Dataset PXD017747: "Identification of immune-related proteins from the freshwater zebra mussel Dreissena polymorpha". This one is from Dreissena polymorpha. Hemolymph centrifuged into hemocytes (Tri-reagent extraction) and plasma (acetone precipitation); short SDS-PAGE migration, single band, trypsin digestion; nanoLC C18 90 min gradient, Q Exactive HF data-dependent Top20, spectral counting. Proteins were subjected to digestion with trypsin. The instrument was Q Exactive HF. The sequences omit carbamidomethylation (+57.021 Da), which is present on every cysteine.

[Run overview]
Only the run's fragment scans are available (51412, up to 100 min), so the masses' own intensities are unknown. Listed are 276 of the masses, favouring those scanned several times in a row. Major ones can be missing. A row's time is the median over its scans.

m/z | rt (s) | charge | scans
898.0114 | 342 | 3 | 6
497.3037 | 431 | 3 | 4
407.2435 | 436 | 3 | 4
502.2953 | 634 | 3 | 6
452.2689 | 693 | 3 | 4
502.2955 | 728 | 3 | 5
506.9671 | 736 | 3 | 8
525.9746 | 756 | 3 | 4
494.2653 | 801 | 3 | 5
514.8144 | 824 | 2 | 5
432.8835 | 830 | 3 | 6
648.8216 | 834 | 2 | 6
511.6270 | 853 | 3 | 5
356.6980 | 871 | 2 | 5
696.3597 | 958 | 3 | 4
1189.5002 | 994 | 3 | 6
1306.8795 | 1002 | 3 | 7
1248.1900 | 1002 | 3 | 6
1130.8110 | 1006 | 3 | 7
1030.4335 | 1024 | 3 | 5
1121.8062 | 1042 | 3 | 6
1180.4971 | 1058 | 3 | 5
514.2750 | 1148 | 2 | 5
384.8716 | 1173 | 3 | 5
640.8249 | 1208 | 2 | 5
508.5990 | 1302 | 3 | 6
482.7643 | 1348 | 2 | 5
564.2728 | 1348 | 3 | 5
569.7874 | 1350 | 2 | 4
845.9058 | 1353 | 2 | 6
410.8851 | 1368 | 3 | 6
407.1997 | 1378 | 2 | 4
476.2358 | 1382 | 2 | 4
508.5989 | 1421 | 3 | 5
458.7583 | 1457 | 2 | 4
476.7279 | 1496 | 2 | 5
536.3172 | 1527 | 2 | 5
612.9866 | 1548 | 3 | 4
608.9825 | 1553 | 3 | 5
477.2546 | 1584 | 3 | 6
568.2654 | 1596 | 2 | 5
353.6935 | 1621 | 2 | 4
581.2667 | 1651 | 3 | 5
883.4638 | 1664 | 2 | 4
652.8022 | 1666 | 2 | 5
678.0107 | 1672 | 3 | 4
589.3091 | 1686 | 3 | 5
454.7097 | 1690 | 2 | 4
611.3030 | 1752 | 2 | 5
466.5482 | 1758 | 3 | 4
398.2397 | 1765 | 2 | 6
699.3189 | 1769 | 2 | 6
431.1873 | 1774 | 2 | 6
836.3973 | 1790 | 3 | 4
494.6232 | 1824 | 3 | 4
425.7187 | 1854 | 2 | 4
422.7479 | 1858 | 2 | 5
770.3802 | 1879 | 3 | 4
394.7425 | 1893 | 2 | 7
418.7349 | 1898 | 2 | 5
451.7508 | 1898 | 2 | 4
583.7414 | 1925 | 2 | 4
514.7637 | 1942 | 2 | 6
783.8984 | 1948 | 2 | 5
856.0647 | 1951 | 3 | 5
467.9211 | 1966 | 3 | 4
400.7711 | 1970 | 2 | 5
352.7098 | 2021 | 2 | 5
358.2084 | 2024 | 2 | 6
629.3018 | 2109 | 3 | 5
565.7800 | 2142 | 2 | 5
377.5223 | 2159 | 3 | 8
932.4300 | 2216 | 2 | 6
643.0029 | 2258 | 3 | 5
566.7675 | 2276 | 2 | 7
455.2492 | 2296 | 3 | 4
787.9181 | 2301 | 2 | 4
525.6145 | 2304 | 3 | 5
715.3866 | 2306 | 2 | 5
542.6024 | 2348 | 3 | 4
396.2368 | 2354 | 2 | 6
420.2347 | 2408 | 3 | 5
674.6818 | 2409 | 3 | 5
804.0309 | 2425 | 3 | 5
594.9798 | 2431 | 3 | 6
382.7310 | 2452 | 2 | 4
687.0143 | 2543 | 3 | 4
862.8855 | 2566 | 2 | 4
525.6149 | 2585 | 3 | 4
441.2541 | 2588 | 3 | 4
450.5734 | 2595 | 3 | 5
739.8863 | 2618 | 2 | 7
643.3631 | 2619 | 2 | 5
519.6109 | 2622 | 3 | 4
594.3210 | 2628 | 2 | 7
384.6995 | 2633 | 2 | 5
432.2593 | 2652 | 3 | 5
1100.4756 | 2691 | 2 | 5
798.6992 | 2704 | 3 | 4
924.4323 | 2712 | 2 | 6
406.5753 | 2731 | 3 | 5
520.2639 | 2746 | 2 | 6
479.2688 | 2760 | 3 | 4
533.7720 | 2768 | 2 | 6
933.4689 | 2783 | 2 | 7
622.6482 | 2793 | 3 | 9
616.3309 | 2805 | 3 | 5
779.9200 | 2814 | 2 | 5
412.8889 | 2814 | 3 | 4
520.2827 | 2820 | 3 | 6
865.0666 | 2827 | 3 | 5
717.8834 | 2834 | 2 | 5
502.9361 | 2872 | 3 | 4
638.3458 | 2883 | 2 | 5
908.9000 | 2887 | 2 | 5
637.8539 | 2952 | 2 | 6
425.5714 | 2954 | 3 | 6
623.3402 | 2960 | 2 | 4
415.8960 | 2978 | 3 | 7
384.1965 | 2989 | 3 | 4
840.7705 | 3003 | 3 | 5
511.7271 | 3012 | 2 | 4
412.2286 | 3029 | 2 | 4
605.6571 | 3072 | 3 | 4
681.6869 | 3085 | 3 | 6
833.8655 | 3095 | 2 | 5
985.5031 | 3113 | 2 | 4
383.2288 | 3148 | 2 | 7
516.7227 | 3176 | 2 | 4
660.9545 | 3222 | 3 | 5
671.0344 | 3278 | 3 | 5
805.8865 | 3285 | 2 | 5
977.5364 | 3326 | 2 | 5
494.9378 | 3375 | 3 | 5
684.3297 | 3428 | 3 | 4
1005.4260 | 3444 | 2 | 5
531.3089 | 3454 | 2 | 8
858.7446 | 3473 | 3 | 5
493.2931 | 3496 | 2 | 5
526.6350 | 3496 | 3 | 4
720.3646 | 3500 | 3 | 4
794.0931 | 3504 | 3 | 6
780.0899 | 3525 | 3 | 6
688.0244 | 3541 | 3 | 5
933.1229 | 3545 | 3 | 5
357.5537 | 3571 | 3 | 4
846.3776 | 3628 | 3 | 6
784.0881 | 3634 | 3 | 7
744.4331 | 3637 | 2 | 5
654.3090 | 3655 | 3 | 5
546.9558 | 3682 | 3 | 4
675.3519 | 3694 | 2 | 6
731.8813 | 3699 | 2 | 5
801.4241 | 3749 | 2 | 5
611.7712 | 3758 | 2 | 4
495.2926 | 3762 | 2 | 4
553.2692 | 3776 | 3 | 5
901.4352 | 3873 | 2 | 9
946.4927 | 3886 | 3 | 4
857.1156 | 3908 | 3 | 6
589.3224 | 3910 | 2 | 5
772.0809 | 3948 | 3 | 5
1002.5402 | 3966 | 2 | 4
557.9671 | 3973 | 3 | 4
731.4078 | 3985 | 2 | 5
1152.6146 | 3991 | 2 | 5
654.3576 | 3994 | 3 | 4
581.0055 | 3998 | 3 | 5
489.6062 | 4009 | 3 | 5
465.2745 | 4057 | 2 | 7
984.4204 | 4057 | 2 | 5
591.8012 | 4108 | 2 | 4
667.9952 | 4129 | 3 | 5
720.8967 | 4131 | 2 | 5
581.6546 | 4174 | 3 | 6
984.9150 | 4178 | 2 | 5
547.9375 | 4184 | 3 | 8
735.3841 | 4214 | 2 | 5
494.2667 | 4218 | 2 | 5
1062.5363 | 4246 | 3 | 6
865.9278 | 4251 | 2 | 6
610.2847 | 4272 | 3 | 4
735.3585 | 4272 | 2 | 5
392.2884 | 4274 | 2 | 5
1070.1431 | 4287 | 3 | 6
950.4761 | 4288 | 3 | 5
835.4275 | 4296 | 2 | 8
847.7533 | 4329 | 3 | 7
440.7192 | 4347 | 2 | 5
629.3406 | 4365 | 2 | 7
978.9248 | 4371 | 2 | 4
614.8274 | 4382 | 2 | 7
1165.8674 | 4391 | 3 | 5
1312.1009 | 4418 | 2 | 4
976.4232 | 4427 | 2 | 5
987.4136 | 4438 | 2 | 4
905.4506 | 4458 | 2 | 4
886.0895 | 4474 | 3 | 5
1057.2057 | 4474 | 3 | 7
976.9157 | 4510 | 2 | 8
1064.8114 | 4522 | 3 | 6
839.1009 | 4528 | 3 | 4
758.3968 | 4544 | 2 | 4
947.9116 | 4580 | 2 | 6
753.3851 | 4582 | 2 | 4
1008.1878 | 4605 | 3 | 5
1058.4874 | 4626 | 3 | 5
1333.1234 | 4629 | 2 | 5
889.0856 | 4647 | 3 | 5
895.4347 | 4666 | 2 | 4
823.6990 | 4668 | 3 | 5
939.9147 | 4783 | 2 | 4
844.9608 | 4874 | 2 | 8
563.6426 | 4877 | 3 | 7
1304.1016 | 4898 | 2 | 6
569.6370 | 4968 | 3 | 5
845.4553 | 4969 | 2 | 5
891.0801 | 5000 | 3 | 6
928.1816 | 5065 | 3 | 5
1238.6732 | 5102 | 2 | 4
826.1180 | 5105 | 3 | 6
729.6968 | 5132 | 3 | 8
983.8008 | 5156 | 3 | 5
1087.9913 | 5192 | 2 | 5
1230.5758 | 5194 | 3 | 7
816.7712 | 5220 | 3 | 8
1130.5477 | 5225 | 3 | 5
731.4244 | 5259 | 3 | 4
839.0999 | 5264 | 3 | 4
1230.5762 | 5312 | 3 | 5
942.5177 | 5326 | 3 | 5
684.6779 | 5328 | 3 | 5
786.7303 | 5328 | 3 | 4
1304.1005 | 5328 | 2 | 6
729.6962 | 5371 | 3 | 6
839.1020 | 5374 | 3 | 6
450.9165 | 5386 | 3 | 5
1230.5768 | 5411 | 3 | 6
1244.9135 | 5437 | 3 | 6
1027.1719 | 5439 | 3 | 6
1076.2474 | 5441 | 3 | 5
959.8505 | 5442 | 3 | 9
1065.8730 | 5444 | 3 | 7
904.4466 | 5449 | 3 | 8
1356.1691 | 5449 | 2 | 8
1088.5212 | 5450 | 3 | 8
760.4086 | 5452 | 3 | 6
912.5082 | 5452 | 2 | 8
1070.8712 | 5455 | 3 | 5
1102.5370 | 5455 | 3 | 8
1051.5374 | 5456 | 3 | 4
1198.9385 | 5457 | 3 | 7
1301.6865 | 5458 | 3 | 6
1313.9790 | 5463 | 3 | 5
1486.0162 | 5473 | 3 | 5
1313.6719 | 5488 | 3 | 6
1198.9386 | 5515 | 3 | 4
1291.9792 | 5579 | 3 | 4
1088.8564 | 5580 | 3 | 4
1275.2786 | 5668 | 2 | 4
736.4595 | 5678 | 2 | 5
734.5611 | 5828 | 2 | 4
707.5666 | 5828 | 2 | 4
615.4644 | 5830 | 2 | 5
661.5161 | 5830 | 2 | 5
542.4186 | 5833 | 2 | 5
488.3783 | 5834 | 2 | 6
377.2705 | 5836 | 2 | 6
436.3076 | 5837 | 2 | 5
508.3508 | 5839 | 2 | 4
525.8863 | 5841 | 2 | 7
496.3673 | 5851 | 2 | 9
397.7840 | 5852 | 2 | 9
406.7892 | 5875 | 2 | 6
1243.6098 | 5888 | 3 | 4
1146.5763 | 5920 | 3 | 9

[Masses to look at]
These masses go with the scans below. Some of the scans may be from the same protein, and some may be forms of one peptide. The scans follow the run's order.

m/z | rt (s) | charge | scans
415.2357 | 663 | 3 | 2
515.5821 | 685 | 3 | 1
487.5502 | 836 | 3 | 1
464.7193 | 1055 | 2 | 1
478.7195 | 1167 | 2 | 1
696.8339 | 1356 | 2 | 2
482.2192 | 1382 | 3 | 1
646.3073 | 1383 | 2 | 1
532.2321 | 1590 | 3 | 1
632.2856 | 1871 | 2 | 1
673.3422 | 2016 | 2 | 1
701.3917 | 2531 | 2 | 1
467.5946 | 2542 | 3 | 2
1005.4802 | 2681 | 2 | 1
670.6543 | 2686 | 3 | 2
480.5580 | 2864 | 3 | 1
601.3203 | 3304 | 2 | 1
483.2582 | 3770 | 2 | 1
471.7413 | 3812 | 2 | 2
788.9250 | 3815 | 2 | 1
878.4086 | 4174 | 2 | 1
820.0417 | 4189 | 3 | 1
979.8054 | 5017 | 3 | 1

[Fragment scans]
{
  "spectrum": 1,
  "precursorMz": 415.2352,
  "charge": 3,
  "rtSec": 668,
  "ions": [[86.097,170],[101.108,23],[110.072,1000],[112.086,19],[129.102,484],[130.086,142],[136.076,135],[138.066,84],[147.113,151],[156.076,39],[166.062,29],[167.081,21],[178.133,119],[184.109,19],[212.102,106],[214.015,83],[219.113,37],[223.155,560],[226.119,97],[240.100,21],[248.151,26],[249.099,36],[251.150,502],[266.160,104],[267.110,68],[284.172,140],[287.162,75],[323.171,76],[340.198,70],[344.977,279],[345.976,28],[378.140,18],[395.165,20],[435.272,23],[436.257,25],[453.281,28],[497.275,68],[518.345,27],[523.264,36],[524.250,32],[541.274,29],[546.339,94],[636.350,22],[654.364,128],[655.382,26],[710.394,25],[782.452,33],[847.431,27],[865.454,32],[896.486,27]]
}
Peak labels: Imm-L/I at 86.10 | Imm-K at 101.11 | Imm-H at 110.07 | y1-H2O at 129.10 | y1-NH3 at 130.09 | y1 at 147.11 | int(PN-CO) at 184.11 | int(PN) at 212.10 | a2 at 223.16 | int(EH-H2O) at 249.10 | b2 at 251.15 | y2-H2O at 266.16 | int(EH) at 267.11 | y2 at 284.17 | b5-NH3 2+ at 287.16 | int(PNK) at 340.20 | int(QEH) at 395.17 | int(LPNK) at 453.28 | y8 2+ at 497.28 | y4-H2O at 523.26 | y4-NH3 at 524.25 | y4 at 541.27 | y5-H2O at 636.35 | y6 at 782.45
Top hit: HLPNKLQEHK
Probability: 0.99
Protein: Golgi apparatus protein 1 (DPMN_176565, A0A9D4E750)

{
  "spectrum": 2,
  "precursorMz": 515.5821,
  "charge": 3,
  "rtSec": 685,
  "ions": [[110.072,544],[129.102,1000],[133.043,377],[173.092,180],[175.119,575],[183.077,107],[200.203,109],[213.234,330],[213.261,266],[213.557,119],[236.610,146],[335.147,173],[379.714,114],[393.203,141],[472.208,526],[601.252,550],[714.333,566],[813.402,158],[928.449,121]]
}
Peak labels: Imm-H at 110.07 | Imm-C(cam) at 133.04 | a2 at 173.09 | y1 at 175.12 | b2-H2O at 183.08 | y3 2+ at 236.61 | y2 at 335.15 | y3 at 472.21 | y4 at 601.25 | y5 at 714.33 | y6 at 813.40
Top hit: EACKKDVLEHCR
Probability: 0.99
Protein: Golgi apparatus protein 1 (DPMN_176565, A0A9D4E750)

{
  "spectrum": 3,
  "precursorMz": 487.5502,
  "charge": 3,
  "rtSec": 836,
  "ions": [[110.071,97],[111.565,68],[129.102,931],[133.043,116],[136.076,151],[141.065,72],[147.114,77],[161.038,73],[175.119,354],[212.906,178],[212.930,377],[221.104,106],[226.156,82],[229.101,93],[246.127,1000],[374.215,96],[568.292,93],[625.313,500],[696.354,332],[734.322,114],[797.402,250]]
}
Peak labels: Imm-H at 110.07 | a1 at 133.04 | y1 at 175.12 | a2 at 246.13 | y3 at 374.22 | y5 at 568.29 | y6 at 625.31 | y7 at 696.35 | y8 at 797.40
Top hit: CIAGM[+15.9949]DTAGGHAQR
Probability: 0.90
Protein: Golgi apparatus protein 1 (DPMN_176565, A0A9D4E750)

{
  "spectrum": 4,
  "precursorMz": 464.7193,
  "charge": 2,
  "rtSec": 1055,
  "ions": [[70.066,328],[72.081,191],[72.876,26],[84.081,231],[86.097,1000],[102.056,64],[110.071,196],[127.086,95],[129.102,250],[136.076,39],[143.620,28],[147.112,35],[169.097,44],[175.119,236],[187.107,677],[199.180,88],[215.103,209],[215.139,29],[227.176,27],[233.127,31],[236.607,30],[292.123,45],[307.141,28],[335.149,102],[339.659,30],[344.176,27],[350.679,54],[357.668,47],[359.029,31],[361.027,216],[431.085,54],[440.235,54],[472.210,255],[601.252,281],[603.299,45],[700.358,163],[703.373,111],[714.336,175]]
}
Relative to scan 2, the neutral mass is about 616.30 Da lighter. Shared peaks include that scan's y1, y2, y3, y4 and y5.
Peak labels: Imm-V at 72.08 | Imm-L/I at 86.10 | Imm-E at 102.06 | Imm-H at 110.07 | y1 at 175.12 | a2 at 187.11 | b2 at 215.10 | y4-H2O 2+ at 292.12 | y2 at 335.15 | y5 2+ at 357.67 | y3 at 472.21 | y4 at 601.25 | y5 at 714.34
Top hit: DVLEHCR
Probability: 0.99
Protein: Golgi apparatus protein 1 (DPMN_176565, A0A9D4E750)

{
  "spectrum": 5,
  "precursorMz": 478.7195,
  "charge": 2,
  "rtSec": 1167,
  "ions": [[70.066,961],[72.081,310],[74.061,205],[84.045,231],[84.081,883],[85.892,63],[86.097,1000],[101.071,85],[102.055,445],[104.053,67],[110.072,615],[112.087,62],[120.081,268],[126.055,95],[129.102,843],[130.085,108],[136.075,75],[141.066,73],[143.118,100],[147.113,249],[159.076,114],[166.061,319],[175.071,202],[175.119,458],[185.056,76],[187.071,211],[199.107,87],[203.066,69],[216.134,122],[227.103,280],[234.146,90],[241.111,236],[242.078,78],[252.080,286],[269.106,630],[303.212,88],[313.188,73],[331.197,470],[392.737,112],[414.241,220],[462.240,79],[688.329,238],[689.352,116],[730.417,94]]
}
Peak labels: Imm-P at 70.07 | Imm-E-H2O at 84.05 | Imm-K-NH3 at 84.08 | Imm-E at 102.06 | Imm-M at 104.05 | Imm-H at 110.07 | y1-H2O at 129.10 | y1-NH3 at 130.09 | y1 at 147.11 | y2-H2O at 216.13 | y2 at 234.15 | a2 at 241.11 | b2 at 269.11 | y3-H2O at 313.19 | y3 at 331.20 | y4 at 462.24 | y6 at 688.33
Top hit: MHPEMPSK
Probability: 0.99
Protein: Golgi apparatus protein 1 (DPMN_176565, A0A9D4E750)

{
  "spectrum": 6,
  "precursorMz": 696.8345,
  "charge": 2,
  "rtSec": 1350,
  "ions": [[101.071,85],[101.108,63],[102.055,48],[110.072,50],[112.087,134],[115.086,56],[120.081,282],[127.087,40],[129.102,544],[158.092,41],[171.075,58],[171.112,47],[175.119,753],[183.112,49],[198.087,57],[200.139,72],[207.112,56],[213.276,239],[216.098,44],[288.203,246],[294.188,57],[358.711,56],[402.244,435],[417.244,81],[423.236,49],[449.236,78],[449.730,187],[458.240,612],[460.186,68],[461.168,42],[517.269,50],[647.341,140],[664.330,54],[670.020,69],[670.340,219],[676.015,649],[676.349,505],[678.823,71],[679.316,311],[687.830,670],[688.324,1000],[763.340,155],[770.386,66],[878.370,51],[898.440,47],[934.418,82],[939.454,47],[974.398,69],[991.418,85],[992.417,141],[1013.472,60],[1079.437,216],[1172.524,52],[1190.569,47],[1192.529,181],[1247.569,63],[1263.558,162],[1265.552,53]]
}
Peak labels: a1 at 101.11 | Imm-E at 102.06 | Imm-R-NH3 at 112.09 | y1-NH3 at 158.09 | y1 at 175.12 | b2-NH3 at 183.11 | b2 at 200.14 | y2 at 288.20 | y3 at 417.24 | precursor-NH3 2+ at 687.83 | y6 at 763.34 | y7 at 878.37 | y8-H2O at 974.40 | y8 at 992.42 | y9 at 1079.44 | y10 at 1192.53 | y11 at 1263.56
Top hit: KALSNDCADEIR as its M+1 isotope
Probability: 0.99
Protein: Golgi apparatus protein 1 (DPMN_176565, A0A9D4E750)

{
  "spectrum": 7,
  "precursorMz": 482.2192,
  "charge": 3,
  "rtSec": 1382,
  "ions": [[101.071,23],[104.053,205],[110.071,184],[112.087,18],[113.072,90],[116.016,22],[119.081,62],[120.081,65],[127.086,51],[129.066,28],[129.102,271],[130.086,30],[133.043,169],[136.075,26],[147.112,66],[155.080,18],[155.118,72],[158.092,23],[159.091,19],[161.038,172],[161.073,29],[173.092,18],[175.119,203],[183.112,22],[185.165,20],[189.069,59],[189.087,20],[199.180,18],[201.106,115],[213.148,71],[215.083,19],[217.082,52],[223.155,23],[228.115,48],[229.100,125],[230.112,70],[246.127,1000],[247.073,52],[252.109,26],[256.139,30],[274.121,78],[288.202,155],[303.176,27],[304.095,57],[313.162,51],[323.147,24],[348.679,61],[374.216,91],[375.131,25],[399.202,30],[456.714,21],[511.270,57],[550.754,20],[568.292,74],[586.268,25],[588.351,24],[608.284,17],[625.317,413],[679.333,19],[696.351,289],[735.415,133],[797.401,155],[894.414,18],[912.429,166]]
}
Against scan 3, the neutral mass is about 15.99 Da lighter. Recurring here: scan 3's y1, y3, y5, y6, y7 and y8.
Peak labels: Imm-Q at 101.07 | Imm-M at 104.05 | Imm-H at 110.07 | Imm-R-NH3 at 112.09 | int(AG) at 129.07 | a1 at 133.04 | int(TA-H2O) at 155.08 | y1-NH3 at 158.09 | int(GM-CO) at 161.07 | int(TA) at 173.09 | y1 at 175.12 | int(GM) at 189.07 | int(DT-CO) at 189.09 | int(DT) at 217.08 | int(TAG) at 230.11 | a2 at 246.13 | int(MD) at 247.07 | int(GGH) at 252.11 | y4 2+ at 256.14 | b2 at 274.12 | y2 at 303.18 | int(GMD) at 304.10 | y6 2+ at 313.16 | int(AGGH) at 323.15 | y7 2+ at 348.68 | y3 at 374.22 | int(AGMD) at 375.13 | y8 2+ at 399.20 | y9 2+ at 456.71 | y4 at 511.27 | y11 2+ at 550.75 | y5 at 568.29 | y12 2+ at 586.27 | y6-NH3 at 608.28 | y6 at 625.32 | y7-NH3 at 679.33 | y7 at 696.35 | y8 at 797.40 | y9-H2O at 894.41 | y9 at 912.43
Top hit: CIAGMDTAGGHAQR
Probability: 0.99
Protein: Golgi apparatus protein 1 (DPMN_176565, A0A9D4E750)

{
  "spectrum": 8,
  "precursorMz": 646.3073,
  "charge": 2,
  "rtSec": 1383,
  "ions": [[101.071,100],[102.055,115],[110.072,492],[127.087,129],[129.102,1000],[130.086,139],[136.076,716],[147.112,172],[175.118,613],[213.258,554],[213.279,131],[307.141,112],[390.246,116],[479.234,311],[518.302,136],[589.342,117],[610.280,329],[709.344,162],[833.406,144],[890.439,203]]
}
Peak labels: no ion series assigned
Top hit: no peptide assigned

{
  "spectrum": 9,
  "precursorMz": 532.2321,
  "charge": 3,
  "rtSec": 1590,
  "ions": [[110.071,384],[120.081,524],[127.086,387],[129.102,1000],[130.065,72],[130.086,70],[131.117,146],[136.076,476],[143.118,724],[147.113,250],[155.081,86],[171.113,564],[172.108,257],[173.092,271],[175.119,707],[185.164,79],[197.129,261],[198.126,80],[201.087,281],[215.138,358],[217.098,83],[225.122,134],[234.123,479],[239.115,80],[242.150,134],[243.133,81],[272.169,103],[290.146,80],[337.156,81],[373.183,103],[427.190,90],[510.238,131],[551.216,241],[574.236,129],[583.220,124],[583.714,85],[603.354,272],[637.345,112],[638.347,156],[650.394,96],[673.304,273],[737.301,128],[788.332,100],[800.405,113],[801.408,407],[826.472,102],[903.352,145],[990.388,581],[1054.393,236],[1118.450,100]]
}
Peak labels: Imm-H at 110.07 | Imm-Y at 136.08 | a2 at 143.12 | b2 at 171.11 | y1 at 175.12 | y2 at 290.15 | y3-CH4SO at 373.18 | y4-CH4SO at 510.24 | y4 at 574.24 | y9-NH3 2+ at 583.22 | y5-CH4SO at 673.30 | y5 at 737.30 | y6-CH4SO at 788.33 | y7-CH4SO at 903.35 | y8-CH4SO at 990.39 | y8 at 1054.39 | y9-CH4SO at 1118.45
Top hit: VAELQSDDYHM[+15.9949]DR
Probability: 0.99
Protein: Golgi apparatus protein 1 (DPMN_176565, A0A9D4E750)

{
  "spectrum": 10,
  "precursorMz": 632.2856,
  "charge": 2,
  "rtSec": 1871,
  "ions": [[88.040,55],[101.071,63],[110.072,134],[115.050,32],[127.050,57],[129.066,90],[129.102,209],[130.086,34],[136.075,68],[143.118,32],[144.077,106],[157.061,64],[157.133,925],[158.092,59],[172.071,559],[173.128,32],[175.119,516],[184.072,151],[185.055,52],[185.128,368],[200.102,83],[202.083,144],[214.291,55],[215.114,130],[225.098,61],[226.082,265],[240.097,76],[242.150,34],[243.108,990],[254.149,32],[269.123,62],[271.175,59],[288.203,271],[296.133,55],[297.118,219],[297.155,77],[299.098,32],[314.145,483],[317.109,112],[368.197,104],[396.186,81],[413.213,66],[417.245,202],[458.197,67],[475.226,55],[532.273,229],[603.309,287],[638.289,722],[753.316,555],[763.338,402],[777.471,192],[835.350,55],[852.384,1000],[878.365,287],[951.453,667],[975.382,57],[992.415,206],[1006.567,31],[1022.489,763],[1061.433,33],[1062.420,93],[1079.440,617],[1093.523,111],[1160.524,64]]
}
Peak labels: Imm-D at 88.04 | a2 at 157.13 | y1-NH3 at 158.09 | y1 at 175.12 | b2 at 185.13 | b3-H2O at 254.15 | y2-NH3 at 271.18 | y2 at 288.20 | int(SND-H2O) at 299.10 | int(SND) at 317.11 | b4-H2O at 368.20 | y3 at 417.25 | y4 at 532.27 | y5 at 603.31 | y6 at 763.34 | y7 at 878.37 | y8-NH3 at 975.38 | y8 at 992.42 | y9-H2O at 1061.43 | y9-NH3 at 1062.42 | y9 at 1079.44
Top hit: ALSNDCADEIR
Probability: 0.99
Protein: Golgi apparatus protein 1 (DPMN_176565, A0A9D4E750)

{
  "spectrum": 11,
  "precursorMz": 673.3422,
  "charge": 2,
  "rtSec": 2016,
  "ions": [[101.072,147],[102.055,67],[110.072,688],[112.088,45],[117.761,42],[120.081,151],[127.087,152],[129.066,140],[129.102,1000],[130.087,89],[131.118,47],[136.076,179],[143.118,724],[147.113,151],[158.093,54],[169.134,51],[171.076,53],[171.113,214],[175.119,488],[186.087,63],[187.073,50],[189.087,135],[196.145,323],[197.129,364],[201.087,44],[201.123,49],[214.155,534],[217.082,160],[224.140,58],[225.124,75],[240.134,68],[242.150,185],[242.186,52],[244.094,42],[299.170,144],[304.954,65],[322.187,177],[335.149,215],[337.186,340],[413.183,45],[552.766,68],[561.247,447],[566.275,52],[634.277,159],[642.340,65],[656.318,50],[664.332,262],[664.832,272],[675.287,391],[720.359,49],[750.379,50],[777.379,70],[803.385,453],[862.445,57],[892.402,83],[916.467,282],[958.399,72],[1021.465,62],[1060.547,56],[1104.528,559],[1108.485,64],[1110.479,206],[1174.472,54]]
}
Peak labels: a1 at 101.07 | Imm-E at 102.06 | Imm-R-NH3 at 112.09 | int(IG-CO) at 143.12 | y1-NH3 at 158.09 | int(IG) at 171.11 | y1 at 175.12 | a2 at 214.16 | b2-H2O at 224.14 | b2-NH3 at 225.12 | b2 at 242.15 | int(LK) at 242.19 | b3 at 299.17 | y2 at 335.15 | b4-NH3 at 413.18 | y9 2+ at 552.77 | y4 at 561.25 | precursor-H2O 2+ at 664.33 | precursor-NH3 2+ at 664.83 | y5 at 675.29 | y6 at 803.39 | y7 at 916.47 | y9 at 1104.53
Top hit: QIGMLKNPECR
Probability: 0.99
Protein: Golgi apparatus protein 1 (DPMN_176565, A0A9D4E750)

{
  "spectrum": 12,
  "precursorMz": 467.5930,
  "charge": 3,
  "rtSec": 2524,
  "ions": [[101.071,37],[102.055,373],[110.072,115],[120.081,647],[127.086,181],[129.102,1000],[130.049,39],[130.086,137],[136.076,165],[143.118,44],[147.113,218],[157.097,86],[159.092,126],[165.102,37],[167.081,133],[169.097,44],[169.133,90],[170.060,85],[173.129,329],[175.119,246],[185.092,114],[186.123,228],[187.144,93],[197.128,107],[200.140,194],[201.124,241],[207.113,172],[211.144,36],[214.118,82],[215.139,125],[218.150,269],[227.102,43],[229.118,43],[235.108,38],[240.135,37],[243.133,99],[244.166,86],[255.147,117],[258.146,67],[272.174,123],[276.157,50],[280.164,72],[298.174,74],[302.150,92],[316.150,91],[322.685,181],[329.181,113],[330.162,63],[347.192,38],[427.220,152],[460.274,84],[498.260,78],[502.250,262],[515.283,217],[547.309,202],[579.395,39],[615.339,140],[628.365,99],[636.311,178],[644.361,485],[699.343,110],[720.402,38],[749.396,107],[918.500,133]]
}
Peak labels: Imm-E at 102.06 | y1-H2O at 129.10 | y1-NH3 at 130.09 | y1 at 147.11 | b2 at 200.14 | y2-NH3 at 201.12 | y2 at 218.15 | b5 2+ at 258.15 | int(PSL-H2O) at 280.16 | int(PSL) at 298.17 | int(SID) at 316.15 | y6 2+ at 322.69 | y3-H2O at 329.18 | y3-NH3 at 330.16 | y3 at 347.19 | int(LEPS) at 427.22 | y4 at 460.27 | b5-NH3 at 498.26 | b5 at 515.28 | y5 at 547.31 | b6 at 628.37 | y6 at 644.36
Top hit: AKSIDLEPSLEAK
Probability: 0.99
Protein: Golgi apparatus protein 1 (DPMN_176565, A0A9D4E750)

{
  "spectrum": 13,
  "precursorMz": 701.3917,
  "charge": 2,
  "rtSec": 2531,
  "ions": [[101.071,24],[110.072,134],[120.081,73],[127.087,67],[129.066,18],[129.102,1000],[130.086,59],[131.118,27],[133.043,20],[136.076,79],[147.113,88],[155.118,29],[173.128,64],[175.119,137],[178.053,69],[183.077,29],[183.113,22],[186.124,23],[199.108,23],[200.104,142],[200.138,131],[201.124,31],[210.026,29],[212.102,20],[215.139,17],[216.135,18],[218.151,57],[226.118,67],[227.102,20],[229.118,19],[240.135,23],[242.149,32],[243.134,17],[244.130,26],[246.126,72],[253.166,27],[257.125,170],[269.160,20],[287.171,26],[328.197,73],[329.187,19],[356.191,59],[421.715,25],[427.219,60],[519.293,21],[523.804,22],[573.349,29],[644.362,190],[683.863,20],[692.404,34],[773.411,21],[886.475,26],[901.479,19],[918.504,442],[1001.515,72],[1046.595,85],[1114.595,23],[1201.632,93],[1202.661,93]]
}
Peak labels: y1-H2O at 129.10 | y1-NH3 at 130.09 | y1 at 147.11 | b2-NH3 at 183.11 | b2 at 200.14 | y2-NH3 at 201.12 | y2 at 218.15 | b3-H2O at 269.16 | b3 at 287.17 | y3-H2O at 329.19 | int(LEPS) at 427.22 | y6 at 644.36 | y7 at 773.41 | y8 at 886.48 | y9 at 1001.52 | y10 at 1114.60 | y11 at 1201.63
Top hit: AKSIDLEPSLEAK as its M+1 isotope
Probability: 0.90
Protein: Golgi apparatus protein 1 (DPMN_176565, A0A9D4E750)

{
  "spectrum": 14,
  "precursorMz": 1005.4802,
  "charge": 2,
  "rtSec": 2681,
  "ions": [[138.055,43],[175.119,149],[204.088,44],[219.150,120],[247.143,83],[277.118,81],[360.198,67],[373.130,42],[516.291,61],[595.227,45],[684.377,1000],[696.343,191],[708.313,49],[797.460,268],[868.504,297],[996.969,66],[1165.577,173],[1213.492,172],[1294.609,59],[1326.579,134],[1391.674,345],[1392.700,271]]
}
Peak labels: y1 at 175.12 | a2 at 219.15 | b2 at 247.14 | int(FE) at 277.12 | y3 at 360.20 | y5 at 516.29 | int(PECHA) at 595.23 | y7 at 684.38 | y13 2+ at 696.34 | int(PECHAL) at 708.31 | y8 at 797.46 | y9 at 868.50 | precursor-NH3 2+ at 996.97 | y11 at 1165.58 | b10 at 1213.49 | b11 at 1326.58 | y13 at 1391.67
Top hit: VFEENPECHALPAGVGQR
Probability: 0.99
Protein: Golgi apparatus protein 1 (DPMN_176565, A0A9D4E750)

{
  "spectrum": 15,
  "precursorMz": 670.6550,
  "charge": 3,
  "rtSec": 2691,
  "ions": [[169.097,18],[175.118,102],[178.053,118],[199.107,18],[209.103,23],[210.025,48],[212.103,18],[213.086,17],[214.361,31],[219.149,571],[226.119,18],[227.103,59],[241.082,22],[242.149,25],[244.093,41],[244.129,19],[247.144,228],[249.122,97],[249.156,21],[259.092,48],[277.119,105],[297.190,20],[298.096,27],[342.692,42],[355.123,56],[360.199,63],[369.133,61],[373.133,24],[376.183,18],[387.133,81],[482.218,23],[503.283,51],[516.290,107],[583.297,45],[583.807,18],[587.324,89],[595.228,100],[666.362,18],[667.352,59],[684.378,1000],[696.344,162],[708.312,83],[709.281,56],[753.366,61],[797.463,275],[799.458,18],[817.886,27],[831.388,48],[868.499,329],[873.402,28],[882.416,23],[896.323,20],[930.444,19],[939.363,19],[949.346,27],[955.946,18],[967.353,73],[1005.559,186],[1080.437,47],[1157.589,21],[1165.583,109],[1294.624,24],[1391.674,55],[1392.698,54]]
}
Same neutral mass as scan 14, in a different charge state and at about the same time. Recurring here: scan 14's y3, y5, y7, y8, y9, y11, y13 and y13 2+.
Peak labels: int(PA) at 169.10 | y1 at 175.12 | int(PE-CO) at 199.11 | int(HA) at 209.10 | int(NP) at 212.10 | a2 at 219.15 | int(PAG) at 226.12 | int(PE) at 227.10 | int(EE-H2O) at 241.08 | int(EN) at 244.09 | b2 at 247.14 | int(FE-CO) at 249.12 | int(EE) at 259.09 | int(FE) at 277.12 | int(CH) at 298.10 | y7 2+ at 342.69 | int(EEN-H2O) at 355.12 | y3 at 360.20 | int(CHA) at 369.13 | int(EEN) at 373.13 | b3 at 376.18 | int(PEC) at 387.13 | int(CHAL) at 482.22 | y10 2+ at 503.28 | y5 at 516.29 | y11 2+ at 583.30 | y6 at 587.32 | int(PECHA) at 595.23 | y7-NH3 at 667.35 | y7 at 684.38 | y13 2+ at 696.34 | int(PECHAL) at 708.31 | y14 2+ at 753.37 | y8 at 797.46 | y15 2+ at 817.89 | y9 at 868.50 | y16-H2O 2+ at 873.40 | y16 2+ at 882.42 | y17 2+ at 955.95 | y10 at 1005.56 | y11 at 1165.58 | y12 at 1294.62 | y13 at 1391.67
Top hit: VFEENPECHALPAGVGQR
Probability: 0.99
Protein: Golgi apparatus protein 1 (DPMN_176565, A0A9D4E750)

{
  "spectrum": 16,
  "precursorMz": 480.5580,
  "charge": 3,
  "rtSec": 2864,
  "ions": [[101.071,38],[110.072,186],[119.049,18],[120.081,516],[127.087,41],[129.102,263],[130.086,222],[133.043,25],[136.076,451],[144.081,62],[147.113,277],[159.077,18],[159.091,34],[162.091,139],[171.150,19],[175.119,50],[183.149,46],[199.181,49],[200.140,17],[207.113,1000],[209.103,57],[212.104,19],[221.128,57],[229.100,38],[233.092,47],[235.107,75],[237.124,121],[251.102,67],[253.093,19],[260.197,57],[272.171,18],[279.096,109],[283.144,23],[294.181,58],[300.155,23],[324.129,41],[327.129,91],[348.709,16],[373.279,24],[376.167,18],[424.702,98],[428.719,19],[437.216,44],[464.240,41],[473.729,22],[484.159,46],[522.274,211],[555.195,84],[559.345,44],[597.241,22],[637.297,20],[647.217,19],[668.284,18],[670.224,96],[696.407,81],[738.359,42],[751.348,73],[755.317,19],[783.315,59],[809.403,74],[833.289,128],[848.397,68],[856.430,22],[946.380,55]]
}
Peak labels: Imm-H at 110.07 | Imm-F at 120.08 | y1-H2O at 129.10 | y1-NH3 at 130.09 | Imm-C(cam) at 133.04 | Imm-Y at 136.08 | y1 at 147.11 | a2 at 207.11 | int(HA) at 209.10 | b2 at 235.11 | int(YD-CO) at 251.10 | y2 at 260.20 | int(YD) at 279.10 | int(ADI) at 300.16 | int(HAD) at 324.13 | y6 2+ at 348.71 | y3 at 373.28 | y7 2+ at 428.72 | int(HADI) at 437.22 | y8 2+ at 464.24 | int(DACH) at 484.16 | y5 at 559.35 | y6 at 696.41 | y7 at 856.43
Top hit: SFYDACHADIIK
Probability: 0.99
Protein: Golgi apparatus protein 1 (DPMN_176565, A0A9D4E750)
Probable co-eluting peptide: LPNDPMFK (2+), giving y2 at 294.18 | y4 at 522.27 | y5 at 637.30 | y6 at 751.35 | y7 at 848.40

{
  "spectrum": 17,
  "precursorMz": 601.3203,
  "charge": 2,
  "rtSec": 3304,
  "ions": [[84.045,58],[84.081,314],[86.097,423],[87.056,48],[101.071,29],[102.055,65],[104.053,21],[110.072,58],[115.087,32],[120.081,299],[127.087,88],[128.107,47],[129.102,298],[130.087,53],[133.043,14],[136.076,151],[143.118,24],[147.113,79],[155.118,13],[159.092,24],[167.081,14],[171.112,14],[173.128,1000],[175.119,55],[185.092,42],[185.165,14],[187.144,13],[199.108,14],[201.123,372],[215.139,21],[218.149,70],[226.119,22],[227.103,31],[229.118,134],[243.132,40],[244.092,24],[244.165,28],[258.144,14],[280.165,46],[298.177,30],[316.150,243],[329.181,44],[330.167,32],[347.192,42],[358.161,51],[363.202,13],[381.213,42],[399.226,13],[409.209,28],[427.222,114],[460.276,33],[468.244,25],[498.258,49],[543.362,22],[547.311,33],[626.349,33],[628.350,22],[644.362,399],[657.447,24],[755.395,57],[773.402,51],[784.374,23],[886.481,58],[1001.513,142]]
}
Compared with scan 12, this peptide measures about 199.13 Da lighter. The peaks in common include that scan's y1, y2, y3, y4, y5 and y6. Shifted by that mass: scan 12's b5 to 316.15 (b3 here).
Peak labels: Imm-E-H2O at 84.05 | Imm-K-NH3 at 84.08 | Imm-L/I at 86.10 | Imm-E at 102.06 | y1-H2O at 129.10 | y1-NH3 at 130.09 | y1 at 147.11 | int(PS-H2O) at 167.08 | a2 at 173.13 | int(PS) at 185.09 | int(EP-CO) at 199.11 | b2 at 201.12 | int(LE-CO) at 215.14 | y2 at 218.15 | int(EP) at 227.10 | int(ID) at 229.12 | int(LE) at 243.13 | int(PSL-H2O) at 280.17 | int(PSL) at 298.18 | b3 at 316.15 | y3-H2O at 329.18 | y3-NH3 at 330.17 | y3 at 347.19 | int(DLE) at 358.16 | y4 at 460.28 | int(PSLEA) at 498.26 | y5 at 547.31 | y6-H2O at 626.35 | y6 at 644.36 | y7-H2O at 755.40 | y7 at 773.40 | y8 at 886.48 | y9 at 1001.51
Top hit: SIDLEPSLEAK
Probability: 0.99
Protein: Golgi apparatus protein 1 (DPMN_176565, A0A9D4E750)

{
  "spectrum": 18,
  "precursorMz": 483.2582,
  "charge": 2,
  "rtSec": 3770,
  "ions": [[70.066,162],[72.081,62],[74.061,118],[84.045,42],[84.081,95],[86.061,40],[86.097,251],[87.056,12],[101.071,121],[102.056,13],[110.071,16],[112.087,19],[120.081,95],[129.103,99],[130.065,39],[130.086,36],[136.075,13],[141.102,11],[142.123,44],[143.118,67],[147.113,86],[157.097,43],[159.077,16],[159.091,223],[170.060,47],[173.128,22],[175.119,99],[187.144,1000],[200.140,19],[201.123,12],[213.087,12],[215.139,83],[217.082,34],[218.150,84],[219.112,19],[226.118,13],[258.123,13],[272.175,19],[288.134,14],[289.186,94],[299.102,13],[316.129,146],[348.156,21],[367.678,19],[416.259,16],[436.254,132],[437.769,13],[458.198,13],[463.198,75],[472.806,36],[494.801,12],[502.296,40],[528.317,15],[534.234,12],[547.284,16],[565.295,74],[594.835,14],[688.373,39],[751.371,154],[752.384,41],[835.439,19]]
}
Peak labels: a1 at 74.06 | Imm-E-H2O at 84.05 | Imm-K-NH3 at 84.08 | Imm-L/I at 86.10 | Imm-E at 102.06 | Imm-F at 120.08 | y1-H2O at 129.10 | y1-NH3 at 130.09 | y1 at 147.11 | Imm-W at 159.09 | a2 at 187.14 | y2-H2O at 200.14 | y2-NH3 at 201.12 | b2 at 215.14 | y2 at 218.15 | int(FA) at 219.11 | int(WE-CO) at 288.13 | y3 at 289.19 | int(WE) at 316.13 | int(EFA) at 348.16 | y6-NH3 2+ at 367.68 | y4 at 436.25 | int(WEF) at 463.20 | int(WEFA) at 534.23 | y5-H2O at 547.28 | y5 at 565.30 | y6 at 751.37
Top hit: TLWEFAAK
Probability: 0.99
Protein: Golgi apparatus protein 1 (DPMN_176565, A0A9D4E750)

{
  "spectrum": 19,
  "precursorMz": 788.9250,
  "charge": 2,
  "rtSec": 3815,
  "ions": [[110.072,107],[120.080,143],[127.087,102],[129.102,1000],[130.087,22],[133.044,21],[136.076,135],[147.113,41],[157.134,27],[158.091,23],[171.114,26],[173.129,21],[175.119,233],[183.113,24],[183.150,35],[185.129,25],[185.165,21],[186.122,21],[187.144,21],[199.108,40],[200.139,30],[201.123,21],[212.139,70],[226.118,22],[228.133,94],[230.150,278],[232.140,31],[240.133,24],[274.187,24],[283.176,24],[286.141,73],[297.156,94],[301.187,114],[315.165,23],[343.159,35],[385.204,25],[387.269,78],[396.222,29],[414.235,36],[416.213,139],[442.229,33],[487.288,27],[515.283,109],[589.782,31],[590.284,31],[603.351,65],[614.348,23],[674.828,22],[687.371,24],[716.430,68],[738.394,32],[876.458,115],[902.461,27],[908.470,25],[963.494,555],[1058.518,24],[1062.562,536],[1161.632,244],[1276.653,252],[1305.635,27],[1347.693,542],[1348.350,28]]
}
Peak labels: Imm-C(cam) at 133.04 | y1-NH3 at 158.09 | int(LS-CO) at 173.13 | y1 at 175.12 | int(LS-H2O) at 183.11 | int(KA) at 200.14 | int(LS) at 201.12 | b2-H2O at 212.14 | b2 at 230.15 | y2 at 274.19 | b3-H2O at 283.18 | int(ADV) at 286.14 | b3 at 301.19 | int(KAD) at 315.17 | y3 at 387.27 | int(KADV) at 414.24 | b4 at 416.21 | a5 at 487.29 | b5 at 515.28 | y5 at 603.35 | b6 at 614.35 | y6 at 716.43 | y13 2+ at 738.39 | y7 at 876.46 | y8 at 963.49 | y9 at 1062.56 | y10 at 1161.63 | y11 at 1276.65 | y12 at 1347.69
Top hit: TKADVVSCLSEIVR
Probability: 0.99
Protein: Golgi apparatus protein 1 (DPMN_176565, A0A9D4E750)

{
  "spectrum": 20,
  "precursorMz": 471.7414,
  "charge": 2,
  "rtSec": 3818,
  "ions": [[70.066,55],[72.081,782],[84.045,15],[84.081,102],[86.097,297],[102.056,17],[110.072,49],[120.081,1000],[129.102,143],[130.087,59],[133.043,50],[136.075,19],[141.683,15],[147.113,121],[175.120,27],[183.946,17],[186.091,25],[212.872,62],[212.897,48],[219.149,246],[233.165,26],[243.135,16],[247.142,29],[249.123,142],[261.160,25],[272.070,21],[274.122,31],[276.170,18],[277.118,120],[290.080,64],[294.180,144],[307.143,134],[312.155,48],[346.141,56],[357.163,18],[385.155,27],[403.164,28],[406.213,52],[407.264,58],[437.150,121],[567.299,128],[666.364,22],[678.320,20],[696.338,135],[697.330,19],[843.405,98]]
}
Peak labels: Imm-V at 72.08 | Imm-E-H2O at 84.05 | Imm-K-NH3 at 84.08 | Imm-L/I at 86.10 | Imm-E at 102.06 | Imm-F at 120.08 | y1-H2O at 129.10 | y1-NH3 at 130.09 | Imm-C(cam) at 133.04 | y1 at 147.11 | a2 at 219.15 | int(LF-CO) at 233.17 | b2 at 247.14 | int(FE-CO) at 249.12 | int(LF) at 261.16 | int(EC-H2O) at 272.07 | int(CL) at 274.12 | y2-H2O at 276.17 | int(FE) at 277.12 | int(EC) at 290.08 | y2 at 294.18 | int(ECL-H2O) at 385.16 | int(ECL) at 403.16 | y3 at 407.26 | int(FEC) at 437.15 | y4 at 567.30 | y5-H2O at 678.32 | y5 at 696.34 | y6 at 843.41
Top hit: VFECLFK
Probability: 0.99
Protein: Golgi apparatus protein 1 (DPMN_176565, A0A9D4E750)

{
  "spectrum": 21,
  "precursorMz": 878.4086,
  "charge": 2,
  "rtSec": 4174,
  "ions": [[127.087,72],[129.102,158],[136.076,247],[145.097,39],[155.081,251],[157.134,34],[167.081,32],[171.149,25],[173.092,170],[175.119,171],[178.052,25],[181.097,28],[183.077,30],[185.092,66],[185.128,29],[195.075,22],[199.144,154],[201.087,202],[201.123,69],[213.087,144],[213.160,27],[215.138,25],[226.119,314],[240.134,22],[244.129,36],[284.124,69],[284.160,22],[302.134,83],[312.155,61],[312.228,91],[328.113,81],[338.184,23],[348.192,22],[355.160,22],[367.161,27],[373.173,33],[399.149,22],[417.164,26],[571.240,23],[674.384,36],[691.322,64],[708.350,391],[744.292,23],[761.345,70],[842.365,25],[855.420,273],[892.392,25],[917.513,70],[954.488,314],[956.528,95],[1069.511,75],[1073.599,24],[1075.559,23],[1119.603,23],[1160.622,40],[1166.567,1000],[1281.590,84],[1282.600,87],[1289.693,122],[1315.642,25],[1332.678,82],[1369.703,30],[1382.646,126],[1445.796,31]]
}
Peak labels: Imm-Y at 136.08 | a2 at 145.10 | b2-H2O at 155.08 | b2 at 173.09 | y1 at 175.12 | int(AE-H2O) at 183.08 | int(DP-CO) at 185.09 | int(AE) at 201.09 | int(DP) at 213.09 | b3-H2O at 226.12 | b3 at 244.13 | int(TAE-H2O) at 284.12 | int(TAE) at 302.13 | int(PDV) at 312.16 | int(DPD) at 328.11 | y2 at 338.18 | b4-H2O at 355.16 | b4 at 373.17 | int(AETD) at 417.16 | b6-H2O at 571.24 | y5-NH3 at 691.32 | y5 at 708.35 | y6 at 855.42 | y7 at 954.49 | y8 at 1069.51 | y9 at 1166.57 | y10 at 1281.59 | y10 iso1 at 1282.60 | y11 at 1382.65
Top hit: ATAETDPDVFPCLYR as its M+1 isotope
Probability: 0.99
Protein: Golgi apparatus protein 1 (DPMN_176565, A0A9D4E750)

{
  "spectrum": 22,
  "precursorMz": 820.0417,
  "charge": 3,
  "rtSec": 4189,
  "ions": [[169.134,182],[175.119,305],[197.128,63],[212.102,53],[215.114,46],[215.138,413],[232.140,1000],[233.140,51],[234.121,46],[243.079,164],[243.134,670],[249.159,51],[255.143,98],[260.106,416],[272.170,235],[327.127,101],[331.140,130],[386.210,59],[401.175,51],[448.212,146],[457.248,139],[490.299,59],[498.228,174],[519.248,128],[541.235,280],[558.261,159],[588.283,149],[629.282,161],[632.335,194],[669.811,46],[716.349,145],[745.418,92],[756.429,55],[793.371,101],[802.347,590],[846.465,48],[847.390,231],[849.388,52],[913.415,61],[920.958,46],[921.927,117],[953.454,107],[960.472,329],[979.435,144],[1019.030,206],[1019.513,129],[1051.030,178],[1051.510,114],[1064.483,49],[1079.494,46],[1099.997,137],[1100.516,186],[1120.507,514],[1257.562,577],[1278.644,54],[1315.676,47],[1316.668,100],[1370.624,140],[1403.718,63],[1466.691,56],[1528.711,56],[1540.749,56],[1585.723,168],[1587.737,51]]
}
Peak labels: y1 at 175.12 | int(TI-H2O) at 197.13 | int(NP) at 212.10 | int(TI) at 215.14 | b2-NH3 at 243.08 | y2-NH3 at 255.14 | b2 at 260.11 | y2 at 272.17 | b3 at 331.14 | y3 at 386.21 | y4 at 457.25 | y5 at 588.28 | y10 2+ at 629.28 | b13 2+ at 669.81 | y6 at 716.35 | y14 2+ at 793.37 | y7 at 847.39 | y16-NH3 2+ at 913.42 | y16 2+ at 921.93 | y8 at 960.47 | y17 2+ at 979.44 | y19 2+ at 1064.48 | y20 2+ at 1100.00 | y9 at 1120.51 | y10 at 1257.56 | y11 at 1370.62 | y13 at 1528.71 | y14 at 1585.72
Top hit: MQAGLDEQGGTIHCLMQMANPR
Probability: 0.99
Protein: Golgi apparatus protein 1 (DPMN_176565, A0A9D4E750)

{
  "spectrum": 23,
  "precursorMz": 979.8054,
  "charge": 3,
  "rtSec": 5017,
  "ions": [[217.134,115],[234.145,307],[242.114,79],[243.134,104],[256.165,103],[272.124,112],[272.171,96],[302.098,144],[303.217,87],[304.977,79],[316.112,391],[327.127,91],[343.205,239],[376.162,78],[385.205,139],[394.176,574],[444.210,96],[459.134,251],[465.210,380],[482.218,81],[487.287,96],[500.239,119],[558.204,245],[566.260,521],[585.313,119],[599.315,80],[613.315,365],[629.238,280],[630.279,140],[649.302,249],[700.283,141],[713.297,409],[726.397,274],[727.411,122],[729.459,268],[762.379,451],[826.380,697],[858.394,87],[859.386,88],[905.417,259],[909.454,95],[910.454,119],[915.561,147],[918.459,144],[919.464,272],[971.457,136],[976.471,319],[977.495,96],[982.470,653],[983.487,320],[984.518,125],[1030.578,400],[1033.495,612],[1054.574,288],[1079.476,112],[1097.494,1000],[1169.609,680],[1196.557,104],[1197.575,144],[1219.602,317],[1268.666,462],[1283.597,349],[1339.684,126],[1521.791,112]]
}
Peak labels: y2 at 234.15 | int(LE) at 243.13 | b3 at 256.17 | int(VDG) at 272.12 | int(EAD) at 316.11 | y3-H2O at 376.16 | b4 at 385.21 | y3 at 394.18 | int(KEAD) at 444.21 | y4 at 465.21 | b5-H2O at 482.22 | b5 at 500.24 | y5 at 566.26 | b11 2+ at 585.31 | b6 at 613.32 | y6 at 713.30 | b7 at 726.40 | y7-CH4SO at 762.38 | y7 at 826.38 | y9 at 982.47 | y10-CH4SO at 1033.50 | b10 at 1054.57 | y10-H2O at 1079.48 | y10 at 1097.49 | b11 at 1169.61 | y11 at 1196.56 | y23 2+ at 1219.60 | b12 at 1268.67 | y12 at 1283.60 | b13 at 1339.68
Top hit: AALEDLLKEADVAEDASVDGVLM[+15.9949]TACSK
Probability: 0.99
Protein: Golgi apparatus protein 1 (DPMN_176565, A0A9D4E750)

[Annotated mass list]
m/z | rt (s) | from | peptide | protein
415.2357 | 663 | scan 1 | HLPNKLQEHK | Golgi apparatus protein 1 (A0A9D4E750)
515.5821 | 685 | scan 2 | EACKKDVLEHCR | Golgi apparatus protein 1 (A0A9D4E750)
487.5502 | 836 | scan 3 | CIAGM[+15.9949]DTAGGHAQR | Golgi apparatus protein 1 (A0A9D4E750)
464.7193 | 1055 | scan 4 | DVLEHCR | Golgi apparatus protein 1 (A0A9D4E750)
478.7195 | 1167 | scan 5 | MHPEMPSK | Golgi apparatus protein 1 (A0A9D4E750)
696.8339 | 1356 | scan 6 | KALSNDCADEIR as its M+1 isotope | Golgi apparatus protein 1 (A0A9D4E750)
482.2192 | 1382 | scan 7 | CIAGMDTAGGHAQR | Golgi apparatus protein 1 (A0A9D4E750)
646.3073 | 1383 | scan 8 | unlabelled | -
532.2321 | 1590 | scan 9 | VAELQSDDYHM[+15.9949]DR | Golgi apparatus protein 1 (A0A9D4E750)
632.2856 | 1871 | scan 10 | ALSNDCADEIR | Golgi apparatus protein 1 (A0A9D4E750)
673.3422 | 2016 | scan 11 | QIGMLKNPECR | Golgi apparatus protein 1 (A0A9D4E750)
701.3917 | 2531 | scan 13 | AKSIDLEPSLEAK as its M+1 isotope | Golgi apparatus protein 1 (A0A9D4E750)
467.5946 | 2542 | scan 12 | AKSIDLEPSLEAK | Golgi apparatus protein 1 (A0A9D4E750)
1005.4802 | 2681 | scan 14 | VFEENPECHALPAGVGQR | Golgi apparatus protein 1 (A0A9D4E750)
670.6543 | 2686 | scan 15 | VFEENPECHALPAGVGQR | Golgi apparatus protein 1 (A0A9D4E750)
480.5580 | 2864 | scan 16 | SFYDACHADIIK | Golgi apparatus protein 1 (A0A9D4E750)
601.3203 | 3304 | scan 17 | SIDLEPSLEAK | Golgi apparatus protein 1 (A0A9D4E750)
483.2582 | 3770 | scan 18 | TLWEFAAK | Golgi apparatus protein 1 (A0A9D4E750)
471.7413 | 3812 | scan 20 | VFECLFK | Golgi apparatus protein 1 (A0A9D4E750)
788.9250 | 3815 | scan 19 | TKADVVSCLSEIVR | Golgi apparatus protein 1 (A0A9D4E750)
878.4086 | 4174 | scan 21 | ATAETDPDVFPCLYR as its M+1 isotope | Golgi apparatus protein 1 (A0A9D4E750)
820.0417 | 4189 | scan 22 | MQAGLDEQGGTIHCLMQMANPR | Golgi apparatus protein 1 (A0A9D4E750)
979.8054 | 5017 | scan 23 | AALEDLLKEADVAEDASVDGVLM[+15.9949]TACSK | Golgi apparatus protein 1 (A0A9D4E750)

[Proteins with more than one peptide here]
- Scans 1, 2, 3, 4, 5, 6, 7, 9, 10, 11, 12, 13, 14, 15, 16, 17, 18, 19, 20, 21, 22 and 23: 19 peptides of Golgi apparatus protein 1 (DPMN_176565, A0A9D4E750). These scans cover residues 35-52, 125-135, 141-153, 177-183, 186-193, 214-225, 228-241, 297-318, 344-371, 449-473, 514-526, 648-659, 663-676, 867-878 and 1021-1028 of its 1083 residues.